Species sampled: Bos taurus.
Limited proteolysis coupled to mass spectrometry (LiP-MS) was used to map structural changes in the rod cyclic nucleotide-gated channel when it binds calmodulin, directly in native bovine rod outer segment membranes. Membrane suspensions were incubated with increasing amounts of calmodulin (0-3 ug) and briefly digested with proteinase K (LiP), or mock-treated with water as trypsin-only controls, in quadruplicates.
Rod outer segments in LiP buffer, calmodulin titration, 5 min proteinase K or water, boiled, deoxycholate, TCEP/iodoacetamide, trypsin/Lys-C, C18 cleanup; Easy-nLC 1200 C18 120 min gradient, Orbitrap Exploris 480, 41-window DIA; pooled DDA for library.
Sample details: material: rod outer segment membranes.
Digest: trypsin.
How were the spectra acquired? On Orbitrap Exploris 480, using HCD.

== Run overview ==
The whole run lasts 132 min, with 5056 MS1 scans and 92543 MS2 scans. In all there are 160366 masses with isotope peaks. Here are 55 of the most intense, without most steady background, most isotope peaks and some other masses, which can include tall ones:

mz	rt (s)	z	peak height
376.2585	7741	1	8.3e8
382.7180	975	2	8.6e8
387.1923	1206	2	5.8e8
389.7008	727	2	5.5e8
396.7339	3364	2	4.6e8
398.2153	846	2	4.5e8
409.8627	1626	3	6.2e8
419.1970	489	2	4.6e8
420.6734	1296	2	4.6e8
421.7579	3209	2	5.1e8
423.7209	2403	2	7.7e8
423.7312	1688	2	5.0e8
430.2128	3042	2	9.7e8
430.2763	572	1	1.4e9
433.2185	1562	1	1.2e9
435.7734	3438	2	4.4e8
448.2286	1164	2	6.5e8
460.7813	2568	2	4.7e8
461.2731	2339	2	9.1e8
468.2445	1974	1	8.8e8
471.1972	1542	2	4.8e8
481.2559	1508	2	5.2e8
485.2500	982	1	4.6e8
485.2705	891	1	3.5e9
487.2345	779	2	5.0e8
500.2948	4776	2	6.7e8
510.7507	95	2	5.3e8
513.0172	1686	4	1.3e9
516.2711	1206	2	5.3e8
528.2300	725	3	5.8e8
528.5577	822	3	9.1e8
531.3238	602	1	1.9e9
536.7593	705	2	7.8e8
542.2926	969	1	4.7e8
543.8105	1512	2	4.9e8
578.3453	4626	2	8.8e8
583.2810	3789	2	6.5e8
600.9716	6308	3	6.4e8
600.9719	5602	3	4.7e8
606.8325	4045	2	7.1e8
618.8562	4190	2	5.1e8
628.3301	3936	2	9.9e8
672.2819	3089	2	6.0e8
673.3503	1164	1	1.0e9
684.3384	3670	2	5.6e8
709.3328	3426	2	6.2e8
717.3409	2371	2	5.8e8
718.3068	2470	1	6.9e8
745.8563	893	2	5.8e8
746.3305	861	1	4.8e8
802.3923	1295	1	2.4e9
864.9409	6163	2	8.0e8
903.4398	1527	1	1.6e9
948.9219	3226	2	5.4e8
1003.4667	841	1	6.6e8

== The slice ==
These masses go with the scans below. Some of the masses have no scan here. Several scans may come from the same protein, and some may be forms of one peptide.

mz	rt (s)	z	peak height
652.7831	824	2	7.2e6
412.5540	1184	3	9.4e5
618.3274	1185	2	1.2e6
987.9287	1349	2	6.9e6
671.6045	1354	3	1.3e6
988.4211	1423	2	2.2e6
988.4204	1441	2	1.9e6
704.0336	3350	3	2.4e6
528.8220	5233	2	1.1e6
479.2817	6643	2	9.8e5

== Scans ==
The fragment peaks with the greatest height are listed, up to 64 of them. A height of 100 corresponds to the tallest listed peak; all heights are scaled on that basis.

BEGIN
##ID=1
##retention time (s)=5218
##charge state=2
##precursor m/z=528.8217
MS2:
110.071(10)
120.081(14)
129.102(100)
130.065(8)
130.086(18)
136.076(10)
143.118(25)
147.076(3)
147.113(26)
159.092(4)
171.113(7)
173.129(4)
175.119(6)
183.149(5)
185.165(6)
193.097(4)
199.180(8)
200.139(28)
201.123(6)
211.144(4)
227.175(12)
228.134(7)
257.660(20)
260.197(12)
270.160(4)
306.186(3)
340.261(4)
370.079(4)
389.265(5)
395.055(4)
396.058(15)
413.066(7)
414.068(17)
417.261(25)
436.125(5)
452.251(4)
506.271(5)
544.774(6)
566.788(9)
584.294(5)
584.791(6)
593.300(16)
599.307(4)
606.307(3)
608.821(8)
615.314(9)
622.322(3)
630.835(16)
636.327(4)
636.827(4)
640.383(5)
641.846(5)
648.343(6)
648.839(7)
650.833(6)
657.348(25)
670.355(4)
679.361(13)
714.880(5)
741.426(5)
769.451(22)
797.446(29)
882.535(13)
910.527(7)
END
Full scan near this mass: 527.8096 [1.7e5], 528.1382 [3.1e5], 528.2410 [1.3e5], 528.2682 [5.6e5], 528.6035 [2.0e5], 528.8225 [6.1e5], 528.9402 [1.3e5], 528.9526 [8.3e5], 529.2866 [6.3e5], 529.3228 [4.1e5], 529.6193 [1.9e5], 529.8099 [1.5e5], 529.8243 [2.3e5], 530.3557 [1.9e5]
Match: RFIPPWLK
Match confidence: 95%
From: Protein 4.1 (EPB41L2, A0A3Q1LWK1)
What each peak is: 120.081 [F immonium]; 129.102 [y1-H2O+]; 130.086 [y1-NH3+]; 147.113 [y1+]; 159.092 [W immonium]; 257.660 [b4++]; 260.197 [y2+]; 306.186 [b5++]; 389.265 [a3+]; 417.261 [b3+]; 640.383 [y5+]; 769.451 [a6+]; 797.446 [b6+]; 882.535 [a7+]; 910.527 [b7+]

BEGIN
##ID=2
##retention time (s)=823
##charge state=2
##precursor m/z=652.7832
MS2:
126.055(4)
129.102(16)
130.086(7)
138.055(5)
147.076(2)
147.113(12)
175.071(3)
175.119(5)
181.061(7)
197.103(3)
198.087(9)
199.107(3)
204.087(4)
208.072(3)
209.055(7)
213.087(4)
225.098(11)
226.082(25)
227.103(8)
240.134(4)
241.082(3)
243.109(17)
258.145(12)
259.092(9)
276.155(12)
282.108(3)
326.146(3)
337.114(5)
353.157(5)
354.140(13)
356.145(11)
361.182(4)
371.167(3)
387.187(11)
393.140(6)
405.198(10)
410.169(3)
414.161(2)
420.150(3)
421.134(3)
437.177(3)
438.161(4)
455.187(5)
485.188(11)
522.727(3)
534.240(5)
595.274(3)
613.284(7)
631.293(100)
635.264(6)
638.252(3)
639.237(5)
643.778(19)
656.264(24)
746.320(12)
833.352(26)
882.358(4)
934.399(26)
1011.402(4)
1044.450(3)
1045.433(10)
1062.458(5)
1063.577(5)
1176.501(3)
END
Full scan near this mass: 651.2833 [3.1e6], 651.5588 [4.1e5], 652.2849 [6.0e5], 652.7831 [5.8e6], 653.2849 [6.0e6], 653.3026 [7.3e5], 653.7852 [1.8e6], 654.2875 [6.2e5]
Match: QNQTSDPEEEK
Match confidence: 99%
From: Protein 4.1 (EPB41L2, A0A3Q1LWK1)
What each peak is: 129.102 [y1-H2O+]; 130.086 [y1-NH3+]; 147.113 [y1+]; 199.107 [internal PE-CO]; 213.087 [internal DP]; 225.098 [b2-H2O+]; 226.082 [b2-NH3+]; 227.103 [internal PE]; 241.082 [internal EE-H2O]; 243.109 [b2+]; 258.145 [y2-H2O+]; 259.092 [internal EE]; 276.155 [y2+]; 353.157 [b3-H2O+]; 354.140 [b3-NH3+]; 356.145 [internal PEE]; 371.167 [b3+]; 387.187 [y3-H2O+]; 405.198 [y3+]; 455.187 [b4-NH3+]; 485.188 [internal PEEE]; 522.727 [y9-H2O++]; 534.240 [y4+]; 613.284 [y5-H2O+]; 631.293 [y5+]; 643.778 [precursor-H2O++]; 656.264 [b6-H2O+]; 746.320 [y6+]; 833.352 [y7+]; 882.358 [b8-H2O+]; 934.399 [y8+]; 1011.402 [b9-H2O+]; 1044.450 [y9-H2O+]; 1045.433 [y9-NH3+]; 1062.458 [y9+]; 1176.501 [y10+]

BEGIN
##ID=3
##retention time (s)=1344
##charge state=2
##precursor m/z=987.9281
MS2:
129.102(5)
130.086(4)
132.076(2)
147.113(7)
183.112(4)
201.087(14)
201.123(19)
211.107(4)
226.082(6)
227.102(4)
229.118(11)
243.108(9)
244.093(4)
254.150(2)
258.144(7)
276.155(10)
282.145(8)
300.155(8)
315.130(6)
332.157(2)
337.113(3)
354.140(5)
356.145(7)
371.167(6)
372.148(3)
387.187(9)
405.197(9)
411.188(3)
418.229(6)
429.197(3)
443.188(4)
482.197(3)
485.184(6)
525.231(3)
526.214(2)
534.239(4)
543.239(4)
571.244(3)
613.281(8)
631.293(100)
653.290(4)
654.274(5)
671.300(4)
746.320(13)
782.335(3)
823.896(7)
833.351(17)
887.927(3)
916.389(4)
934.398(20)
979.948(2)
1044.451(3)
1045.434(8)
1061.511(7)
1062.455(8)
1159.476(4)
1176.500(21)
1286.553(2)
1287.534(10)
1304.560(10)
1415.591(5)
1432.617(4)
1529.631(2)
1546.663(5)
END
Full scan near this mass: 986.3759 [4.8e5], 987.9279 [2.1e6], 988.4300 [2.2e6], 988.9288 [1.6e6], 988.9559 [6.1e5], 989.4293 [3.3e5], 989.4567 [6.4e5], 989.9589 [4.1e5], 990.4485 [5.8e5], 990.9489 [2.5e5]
Relative to scan 2, the neutral mass is about 670.29 Da heavier. The peaks in common include that scan's y3+, y4+, y5+, y6+, y7+, y8+, y9+ and y10+.
Match: EVAENQQNQTSDPEEEK
Match confidence: 99%
From: Protein 4.1 (EPB41L2, A0A3Q1LWK1)
What each peak is: 129.102 [y1-H2O+]; 130.086 [y1-NH3+]; 147.113 [y1+]; 201.087 [internal AE]; 201.123 [a2+]; 211.107 [b2-H2O+]; 226.082 [internal EN-H2O]; 227.102 [internal PE]; 229.118 [b2+]; 243.108 [internal NQ]; 244.093 [internal EN]; 258.144 [y2-H2O+]; 276.155 [y2+]; 282.145 [b3-H2O+]; 300.155 [b3+]; 315.130 [internal AEN]; 354.140 [internal ENQ-H2O]; 356.145 [internal PEE]; 371.167 [internal NQQ]; 372.148 [internal ENQ]; 387.187 [y3-H2O+]; 405.197 [y3+]; 411.188 [b4-H2O+]; 429.197 [b4+]; 443.188 [internal AENQ]; 485.184 [internal PEEE]; 525.231 [b5-H2O+]; 526.214 [b5-NH3+]; 534.239 [y4+]; 543.239 [b5+]; 613.281 [y5-H2O+]; 631.293 [y5+]; 653.290 [b6-H2O+]; 654.274 [b6-NH3+]; 671.300 [b6+]; 746.320 [y6+]; 782.335 [b7-NH3+]; 833.351 [y7+]; 916.389 [y8-H2O+]; 934.398 [y8+]; 1044.451 [y9-H2O+]; 1045.434 [y9-NH3+]; 1062.455 [y9+]; 1159.476 [y10-NH3+]; 1176.500 [y10+]; 1286.553 [y11-H2O+]; 1287.534 [y11-NH3+]; 1304.560 [y11+]; 1415.591 [y12-NH3+]; 1432.617 [y12+]; 1529.631 [y13-NH3+]; 1546.663 [y13+]

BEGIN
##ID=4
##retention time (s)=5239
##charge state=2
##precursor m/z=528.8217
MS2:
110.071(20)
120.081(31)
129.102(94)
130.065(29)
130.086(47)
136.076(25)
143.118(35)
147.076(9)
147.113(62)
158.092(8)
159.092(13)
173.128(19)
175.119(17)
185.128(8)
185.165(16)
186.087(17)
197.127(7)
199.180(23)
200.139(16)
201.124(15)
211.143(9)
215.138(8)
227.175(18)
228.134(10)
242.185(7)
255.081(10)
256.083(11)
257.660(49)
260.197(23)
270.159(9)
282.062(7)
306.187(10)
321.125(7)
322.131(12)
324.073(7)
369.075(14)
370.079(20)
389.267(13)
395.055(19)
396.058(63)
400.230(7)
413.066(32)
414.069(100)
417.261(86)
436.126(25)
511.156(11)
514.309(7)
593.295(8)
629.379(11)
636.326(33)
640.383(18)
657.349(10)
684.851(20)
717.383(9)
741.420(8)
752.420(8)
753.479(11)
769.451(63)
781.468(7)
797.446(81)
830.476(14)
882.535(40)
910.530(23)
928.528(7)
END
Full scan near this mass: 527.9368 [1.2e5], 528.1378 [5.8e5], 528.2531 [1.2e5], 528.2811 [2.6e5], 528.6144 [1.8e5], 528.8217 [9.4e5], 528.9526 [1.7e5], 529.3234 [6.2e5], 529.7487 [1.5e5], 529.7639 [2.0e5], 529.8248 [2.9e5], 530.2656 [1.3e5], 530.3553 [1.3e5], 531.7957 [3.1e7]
The same precursor as scan 1 and at about the same time. Recurring here: that scan's b3+, b4++, b5++, b6+, b7+, y1+, y2+ and y5+.
Match: RFIPPWLK
Match confidence: 95%
From: Protein 4.1 (EPB41L2, A0A3Q1LWK1)
What each peak is: 120.081 [F immonium]; 129.102 [y1-H2O+]; 130.086 [y1-NH3+]; 147.113 [y1+]; 159.092 [W immonium]; 242.185 [y2-H2O+]; 257.660 [b4++]; 260.197 [y2+]; 306.187 [b5++]; 389.267 [a3+]; 400.230 [b3-NH3+]; 417.261 [b3+]; 514.309 [b4+]; 640.383 [y5+]; 769.451 [a6+]; 797.446 [b6+]; 882.535 [a7+]; 910.530 [b7+]

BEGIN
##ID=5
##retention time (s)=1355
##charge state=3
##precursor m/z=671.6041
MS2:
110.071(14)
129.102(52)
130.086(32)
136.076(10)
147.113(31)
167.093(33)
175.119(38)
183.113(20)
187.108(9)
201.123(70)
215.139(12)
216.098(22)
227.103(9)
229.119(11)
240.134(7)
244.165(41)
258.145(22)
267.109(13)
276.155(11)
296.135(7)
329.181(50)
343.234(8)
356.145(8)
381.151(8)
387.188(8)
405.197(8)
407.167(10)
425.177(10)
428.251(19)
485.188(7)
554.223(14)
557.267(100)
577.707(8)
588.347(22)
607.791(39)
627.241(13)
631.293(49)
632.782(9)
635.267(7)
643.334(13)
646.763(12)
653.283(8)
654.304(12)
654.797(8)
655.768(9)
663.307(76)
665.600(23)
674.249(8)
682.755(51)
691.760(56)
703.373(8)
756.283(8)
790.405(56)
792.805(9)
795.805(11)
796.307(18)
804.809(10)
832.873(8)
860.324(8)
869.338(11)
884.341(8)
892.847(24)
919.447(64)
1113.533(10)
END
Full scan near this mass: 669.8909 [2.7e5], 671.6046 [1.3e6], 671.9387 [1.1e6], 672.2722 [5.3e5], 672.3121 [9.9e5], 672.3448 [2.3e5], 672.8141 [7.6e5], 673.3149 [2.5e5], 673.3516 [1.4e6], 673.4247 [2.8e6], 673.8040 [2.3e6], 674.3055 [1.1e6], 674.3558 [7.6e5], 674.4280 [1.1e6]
Match: EVAENQQNQTSDPEEEK plus a calcium ion in place of two protons (+37.947 Da), site not determined
Match confidence: 40%
Alternatives: something unlisted - 60%
From: Protein 4.1 (EPB41L2, A0A3Q1LWK1), if the peptide is right
What each peak is: 129.102 [y1-H2O+]; 130.086 [y1-NH3+]; 147.113 [y1+]; 201.123 [a2+]; 229.119 [b2+]; 258.145 [y2-H2O+]; 276.155 [y2+]; 356.145 [internal PEE]; 387.188 [y3-H2O+]; 405.197 [y3+]; 485.188 [internal PEEE]; 631.293 [y5+]; 653.283 [b6-H2O+]; 665.600 [precursor-H2O+++]; 792.805 [y13++]; 884.341 [y15-NH3++]; 892.847 [y15++]

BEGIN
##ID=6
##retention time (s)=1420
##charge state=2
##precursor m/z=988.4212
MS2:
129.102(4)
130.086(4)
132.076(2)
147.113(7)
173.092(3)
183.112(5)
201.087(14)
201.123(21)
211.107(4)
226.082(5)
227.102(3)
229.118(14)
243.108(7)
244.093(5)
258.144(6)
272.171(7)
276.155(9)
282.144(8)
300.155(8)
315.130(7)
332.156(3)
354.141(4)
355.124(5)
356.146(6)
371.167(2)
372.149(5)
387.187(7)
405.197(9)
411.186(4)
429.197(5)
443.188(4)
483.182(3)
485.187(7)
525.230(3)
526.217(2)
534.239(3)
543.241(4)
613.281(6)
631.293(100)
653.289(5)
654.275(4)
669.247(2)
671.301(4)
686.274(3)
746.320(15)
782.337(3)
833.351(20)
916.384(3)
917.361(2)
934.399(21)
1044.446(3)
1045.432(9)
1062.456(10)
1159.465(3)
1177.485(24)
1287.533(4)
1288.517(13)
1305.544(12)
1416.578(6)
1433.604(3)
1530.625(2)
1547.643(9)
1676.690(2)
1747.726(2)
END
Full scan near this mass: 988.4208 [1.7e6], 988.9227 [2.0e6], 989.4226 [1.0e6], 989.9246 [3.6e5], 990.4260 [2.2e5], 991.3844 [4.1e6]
Against scan 3, this peptide measures about 0.99 Da heavier. The peaks in common include scan 3's y2+, y3+, y4+, y5+, y6+, y7+, y8+ and y9+. Shifted by that mass: that scan's y10+ to 1177.485, y11+ to 1305.544, y12+ to 1433.604, y13+ to 1547.643.
Match: EVAENQQN[Deamidated]QTSDPEEEK
Match confidence: 99%
From: Protein 4.1 (EPB41L2, A0A3Q1LWK1)
What each peak is: 129.102 [y1-H2O+]; 130.086 [y1-NH3+]; 147.113 [y1+]; 173.092 [internal AE-CO]; 201.087 [internal AE]; 201.123 [a2+]; 211.107 [b2-H2O+]; 226.082 [internal EN-H2O]; 227.102 [internal PE]; 229.118 [b2+]; 243.108 [internal NQ]; 244.093 [internal EN]; 258.144 [y2-H2O+]; 276.155 [y2+]; 282.144 [b3-H2O+]; 300.155 [b3+]; 315.130 [internal AEN]; 354.141 [internal ENQ-H2O]; 356.146 [internal PEE]; 371.167 [internal NQQ]; 372.149 [internal ENQ]; 387.187 [y3-H2O+]; 405.197 [y3+]; 411.186 [b4-H2O+]; 429.197 [b4+]; 443.188 [internal AENQ]; 485.187 [internal PEEE]; 525.230 [b5-H2O+]; 526.217 [b5-NH3+]; 534.239 [y4+]; 543.241 [b5+]; 613.281 [y5-H2O+]; 631.293 [y5+]; 653.289 [b6-H2O+]; 654.275 [b6-NH3+]; 671.301 [b6+]; 746.320 [y6+]; 782.337 [b7-NH3+]; 833.351 [y7+]; 916.384 [y8-H2O+]; 934.399 [y8+]; 1044.446 [y9-H2O+]; 1045.432 [y9-NH3+]; 1062.456 [y9+]; 1159.465 [y10-H2O+]; 1177.485 [y10+]; 1287.533 [y11-H2O+]; 1288.517 [y11-NH3+]; 1305.544 [y11+]; 1416.578 [y12-NH3+]; 1433.604 [y12+]; 1530.625 [y13-NH3+]; 1547.643 [y13+]; 1676.690 [y14+]; 1747.726 [y15+]

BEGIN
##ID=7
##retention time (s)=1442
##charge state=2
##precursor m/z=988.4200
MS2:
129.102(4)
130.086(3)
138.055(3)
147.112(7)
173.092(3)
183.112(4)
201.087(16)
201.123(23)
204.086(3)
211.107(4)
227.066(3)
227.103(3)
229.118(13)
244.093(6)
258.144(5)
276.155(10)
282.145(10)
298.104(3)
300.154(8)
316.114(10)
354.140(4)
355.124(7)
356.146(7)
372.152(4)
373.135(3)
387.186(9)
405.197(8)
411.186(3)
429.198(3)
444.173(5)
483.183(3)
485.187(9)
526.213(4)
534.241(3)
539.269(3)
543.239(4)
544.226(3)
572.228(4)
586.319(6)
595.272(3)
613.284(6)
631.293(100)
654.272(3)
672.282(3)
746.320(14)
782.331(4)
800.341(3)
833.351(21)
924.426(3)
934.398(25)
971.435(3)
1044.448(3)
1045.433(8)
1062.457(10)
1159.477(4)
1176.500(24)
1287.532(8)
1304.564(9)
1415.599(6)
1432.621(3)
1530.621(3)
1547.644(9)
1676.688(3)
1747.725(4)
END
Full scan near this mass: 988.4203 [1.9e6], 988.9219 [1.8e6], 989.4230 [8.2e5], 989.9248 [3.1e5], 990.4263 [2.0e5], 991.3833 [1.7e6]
Same precursor as scan 6 and at about the same time. A modification may sit on another residue here, which would move the fragments between the two sites. The peaks in common include that scan's y5+, y6+, y7+, y8+, y9+, y13+, y14+ and y15+.
Match: EVAEN[Deamidated]QQNQTSDPEEEK
Match confidence: 99%
From: Protein 4.1 (EPB41L2, A0A3Q1LWK1)
What each peak is: 129.102 [y1-H2O+]; 130.086 [y1-NH3+]; 147.112 [y1+]; 173.092 [internal AE-CO]; 201.087 [internal AE]; 201.123 [a2+]; 211.107 [b2-H2O+]; 227.103 [internal PE]; 229.118 [b2+]; 244.093 [internal N[Deamidated]Q]; 258.144 [y2-H2O+]; 276.155 [y2+]; 282.145 [b3-H2O+]; 298.104 [internal AEN[Deamidated]-H2O]; 300.154 [b3+]; 316.114 [internal AEN[Deamidated]]; 355.124 [internal EN[Deamidated]Q-H2O]; 356.146 [internal PEE]; 372.152 [internal N[Deamidated]QQ]; 373.135 [internal EN[Deamidated]Q]; 387.186 [y3-H2O+]; 405.197 [y3+]; 411.186 [b4-H2O+]; 429.198 [b4+]; 444.173 [internal AEN[Deamidated]Q]; 485.187 [internal PEEE]; 526.213 [b5-H2O+]; 534.241 [y4+]; 544.226 [b5+]; 613.284 [y5-H2O+]; 631.293 [y5+]; 654.272 [b6-H2O+]; 672.282 [b6+]; 746.320 [y6+]; 782.331 [b7-H2O+]; 800.341 [b7+]; 833.351 [y7+]; 934.398 [y8+]; 1044.448 [y9-H2O+]; 1045.433 [y9-NH3+]; 1062.457 [y9+]; 1159.477 [y10-NH3+]; 1176.500 [y10+]; 1287.532 [y11-NH3+]; 1304.564 [y11+]; 1415.599 [y12-NH3+]; 1432.621 [y12+]; 1530.621 [y13-NH3+]; 1547.644 [y13+]; 1676.688 [y14+]; 1747.725 [y15+]

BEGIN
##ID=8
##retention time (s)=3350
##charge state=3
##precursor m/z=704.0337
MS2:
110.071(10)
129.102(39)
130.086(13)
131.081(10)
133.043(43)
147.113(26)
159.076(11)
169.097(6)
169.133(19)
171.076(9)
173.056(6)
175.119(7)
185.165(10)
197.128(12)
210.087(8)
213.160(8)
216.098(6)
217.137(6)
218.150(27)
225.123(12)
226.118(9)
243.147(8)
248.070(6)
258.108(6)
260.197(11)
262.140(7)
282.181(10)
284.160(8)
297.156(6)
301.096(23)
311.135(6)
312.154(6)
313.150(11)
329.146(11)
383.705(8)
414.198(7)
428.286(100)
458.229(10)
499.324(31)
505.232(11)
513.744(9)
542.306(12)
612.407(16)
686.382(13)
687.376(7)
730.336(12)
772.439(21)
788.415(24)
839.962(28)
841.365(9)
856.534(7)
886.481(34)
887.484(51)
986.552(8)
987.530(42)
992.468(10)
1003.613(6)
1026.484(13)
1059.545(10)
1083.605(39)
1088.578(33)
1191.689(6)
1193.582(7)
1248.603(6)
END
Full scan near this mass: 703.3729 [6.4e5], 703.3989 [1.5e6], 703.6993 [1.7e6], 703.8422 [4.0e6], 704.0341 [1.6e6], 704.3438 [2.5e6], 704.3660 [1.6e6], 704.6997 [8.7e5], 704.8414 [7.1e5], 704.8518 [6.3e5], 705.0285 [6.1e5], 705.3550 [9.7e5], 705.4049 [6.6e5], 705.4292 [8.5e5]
Match: DGGDKKEPAQPVVGEQVLDK picked at isotope +1
Match confidence: 90%
From: Protein 4.1 (EPB41L2, A0A3Q1LWK1)
What each peak is: 129.102 [y1-H2O+]; 130.086 [y1-NH3+]; 147.113 [y1+]; 173.056 [b2+]; 262.140 [y2+]; 297.156 [internal PAQ]; 414.198 [b8++]; 505.232 [b10-NH3++]; 513.744 [b10++]; 542.306 [y10++]; 730.336 [b7+]; 788.415 [y7+]; 887.484 [y8+]; 986.552 [y9+]; 1026.484 [b10+]; 1083.605 [y10+]

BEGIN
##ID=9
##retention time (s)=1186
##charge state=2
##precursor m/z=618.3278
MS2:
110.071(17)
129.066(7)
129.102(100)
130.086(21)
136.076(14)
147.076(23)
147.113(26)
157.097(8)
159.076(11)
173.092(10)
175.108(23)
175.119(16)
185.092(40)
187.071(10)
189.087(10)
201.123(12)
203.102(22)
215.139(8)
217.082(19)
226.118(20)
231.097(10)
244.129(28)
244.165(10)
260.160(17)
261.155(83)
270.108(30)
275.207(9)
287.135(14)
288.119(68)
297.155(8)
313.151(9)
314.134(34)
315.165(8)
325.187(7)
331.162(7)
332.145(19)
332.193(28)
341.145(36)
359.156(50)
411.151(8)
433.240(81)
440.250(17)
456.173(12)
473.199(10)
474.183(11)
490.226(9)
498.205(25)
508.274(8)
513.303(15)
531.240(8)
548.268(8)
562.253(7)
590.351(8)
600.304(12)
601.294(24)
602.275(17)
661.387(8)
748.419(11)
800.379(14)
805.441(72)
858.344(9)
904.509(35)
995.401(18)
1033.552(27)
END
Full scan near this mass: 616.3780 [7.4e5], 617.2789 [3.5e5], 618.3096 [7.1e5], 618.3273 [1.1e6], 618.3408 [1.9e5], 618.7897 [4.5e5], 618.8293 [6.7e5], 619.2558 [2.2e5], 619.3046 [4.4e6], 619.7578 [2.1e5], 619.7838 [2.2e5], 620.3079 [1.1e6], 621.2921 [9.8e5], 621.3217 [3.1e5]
Match: TTEVGSASEVKK
Match confidence: 99%
From: Protein 4.1 (EPB41L2, A0A3Q1LWK1)
What each peak is: 129.102 [y1-H2O+]; 130.086 [y1-NH3+]; 147.113 [y1+]; 175.108 [a2+]; 185.092 [b2-H2O+]; 203.102 [b2+]; 226.118 [internal VGS-H2O]; 244.129 [internal VGS]; 270.108 [internal ASE-H2O]; 275.207 [y2+]; 288.119 [internal ASE]; 314.134 [b3-H2O+]; 315.165 [internal VGSA]; 332.145 [b3+]; 508.274 [y10-H2O++]; 590.351 [y5+]; 661.387 [y6+]; 748.419 [y7+]; 805.441 [y8+]; 904.509 [y9+]; 1033.552 [y10+]

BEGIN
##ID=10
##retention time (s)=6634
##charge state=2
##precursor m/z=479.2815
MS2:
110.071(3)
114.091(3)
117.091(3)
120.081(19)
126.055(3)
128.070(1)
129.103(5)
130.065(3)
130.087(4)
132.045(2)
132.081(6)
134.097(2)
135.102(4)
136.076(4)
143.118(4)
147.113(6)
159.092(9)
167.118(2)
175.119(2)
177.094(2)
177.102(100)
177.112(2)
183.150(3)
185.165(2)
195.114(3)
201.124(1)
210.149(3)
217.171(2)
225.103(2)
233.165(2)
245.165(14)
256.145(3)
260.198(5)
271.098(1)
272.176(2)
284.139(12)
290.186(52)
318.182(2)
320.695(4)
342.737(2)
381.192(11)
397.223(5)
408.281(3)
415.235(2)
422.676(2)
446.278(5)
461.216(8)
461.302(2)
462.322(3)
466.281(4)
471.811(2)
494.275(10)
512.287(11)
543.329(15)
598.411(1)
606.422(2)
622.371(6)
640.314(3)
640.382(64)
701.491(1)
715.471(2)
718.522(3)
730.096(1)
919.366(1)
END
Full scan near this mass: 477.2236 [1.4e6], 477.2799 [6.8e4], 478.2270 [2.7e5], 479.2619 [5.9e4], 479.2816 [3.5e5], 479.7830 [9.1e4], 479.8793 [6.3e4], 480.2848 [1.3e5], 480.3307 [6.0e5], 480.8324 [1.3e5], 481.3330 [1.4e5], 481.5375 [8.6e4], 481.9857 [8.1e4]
Relative to scan 1, the neutral mass is about 99.08 Da lighter. Recurring here: scan 1's y1+, y2+ and y5+. Moved by the same mass: scan 1's b3+ to 318.182 (b2+ here).
Match: [Carbamidomethyl]-FIPPWLK
Match confidence: 55%
Alternatives: something unlisted - 45%
From: Protein 4.1 (EPB41L2, A0A3Q1LWK1), if the peptide is right
What each peak is: 120.081 [F immonium]; 129.103 [y1-H2O+]; 130.087 [y1-NH3+]; 147.113 [y1+]; 159.092 [W immonium]; 167.118 [internal PP-CO]; 177.102 [a1+]; 195.114 [internal PP]; 256.145 [internal PW-CO]; 260.198 [y2+]; 284.139 [internal PW]; 290.186 [a2+]; 318.182 [b2+]; 320.695 [y5++]; 381.192 [internal PPW]; 397.223 [b3-H2O+]; 415.235 [b3+]; 446.278 [y3+]; 494.275 [b4-H2O+]; 512.287 [b4+]; 543.329 [y4+]; 640.382 [y5+]

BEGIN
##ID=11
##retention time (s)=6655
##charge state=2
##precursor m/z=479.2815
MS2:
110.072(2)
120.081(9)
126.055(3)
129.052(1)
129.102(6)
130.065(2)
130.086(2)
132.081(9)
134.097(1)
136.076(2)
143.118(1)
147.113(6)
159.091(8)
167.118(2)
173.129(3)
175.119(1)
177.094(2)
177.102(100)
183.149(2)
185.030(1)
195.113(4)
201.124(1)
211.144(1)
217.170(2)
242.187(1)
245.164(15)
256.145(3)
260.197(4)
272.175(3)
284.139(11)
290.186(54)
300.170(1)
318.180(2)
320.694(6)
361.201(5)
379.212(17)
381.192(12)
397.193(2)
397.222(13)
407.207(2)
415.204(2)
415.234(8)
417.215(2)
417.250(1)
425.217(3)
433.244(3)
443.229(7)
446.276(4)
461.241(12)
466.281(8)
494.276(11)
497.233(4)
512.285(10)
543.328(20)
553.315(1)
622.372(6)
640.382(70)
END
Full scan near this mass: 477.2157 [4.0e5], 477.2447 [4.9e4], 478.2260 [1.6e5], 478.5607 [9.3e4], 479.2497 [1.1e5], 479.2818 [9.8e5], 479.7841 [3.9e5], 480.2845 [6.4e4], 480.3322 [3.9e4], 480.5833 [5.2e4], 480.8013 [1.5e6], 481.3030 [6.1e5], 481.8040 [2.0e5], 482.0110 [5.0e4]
Relative to scan 1, the neutral mass is about 99.08 Da lighter. Recurring here: scan 1's y1+, y2+ and y5+. Moved by the same mass: that scan's b3+ to 318.180 (b2+ here).
Match: [Carbamidomethyl]-FIPPWLK
Match confidence: 60%
Alternatives: something unlisted - 40%
From: Protein 4.1 (EPB41L2, A0A3Q1LWK1), if the peptide is right
What each peak is: 120.081 [F immonium]; 129.102 [y1-H2O+]; 130.086 [y1-NH3+]; 147.113 [y1+]; 159.091 [W immonium]; 167.118 [internal PP-CO]; 177.102 [a1+]; 183.149 [internal IP-CO]; 195.113 [internal PP]; 211.144 [internal IP]; 242.187 [y2-H2O+]; 256.145 [internal PW-CO]; 260.197 [y2+]; 284.139 [internal PW]; 290.186 [a2+]; 300.170 [b2-H2O+]; 318.180 [b2+]; 320.694 [y5++]; 381.192 [internal PPW]; 397.222 [b3-H2O+]; 415.234 [b3+]; 446.276 [y3+]; 494.276 [b4-H2O+]; 512.285 [b4+]; 543.328 [y4+]; 640.382 [y5+]

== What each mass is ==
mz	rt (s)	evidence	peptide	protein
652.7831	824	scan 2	QNQTSDPEEEK	EPB41L2
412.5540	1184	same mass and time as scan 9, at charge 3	TTEVGSASEVKK	EPB41L2
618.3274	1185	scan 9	TTEVGSASEVKK	EPB41L2
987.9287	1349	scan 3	EVAENQQNQTSDPEEEK	EPB41L2
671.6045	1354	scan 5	EVAENQQNQTSDPEEEK plus a calcium ion in place of two protons (+37.947 Da), site not determined (only a guess)	EPB41L2, if the peptide is right
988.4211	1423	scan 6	EVAENQQN[Deamidated]QTSDPEEEK	EPB41L2
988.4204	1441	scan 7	EVAEN[Deamidated]QQNQTSDPEEEK	EPB41L2
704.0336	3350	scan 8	DGGDKKEPAQPVVGEQVLDK picked at isotope +1	EPB41L2
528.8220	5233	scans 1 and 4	RFIPPWLK	EPB41L2
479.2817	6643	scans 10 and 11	[Carbamidomethyl]-FIPPWLK (uncertain)	EPB41L2, if the peptide is right

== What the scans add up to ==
- Scans 1, 2, 3, 4, 6, 7, 8 and 9: 5 peptides of Protein 4.1 (EPB41L2, A0A3Q1LWK1). These scans cover residues 2-13, 29-45, 76-83 and 95-114 of its 1046 residues. Scans 5, 10 and 11 may belong here too.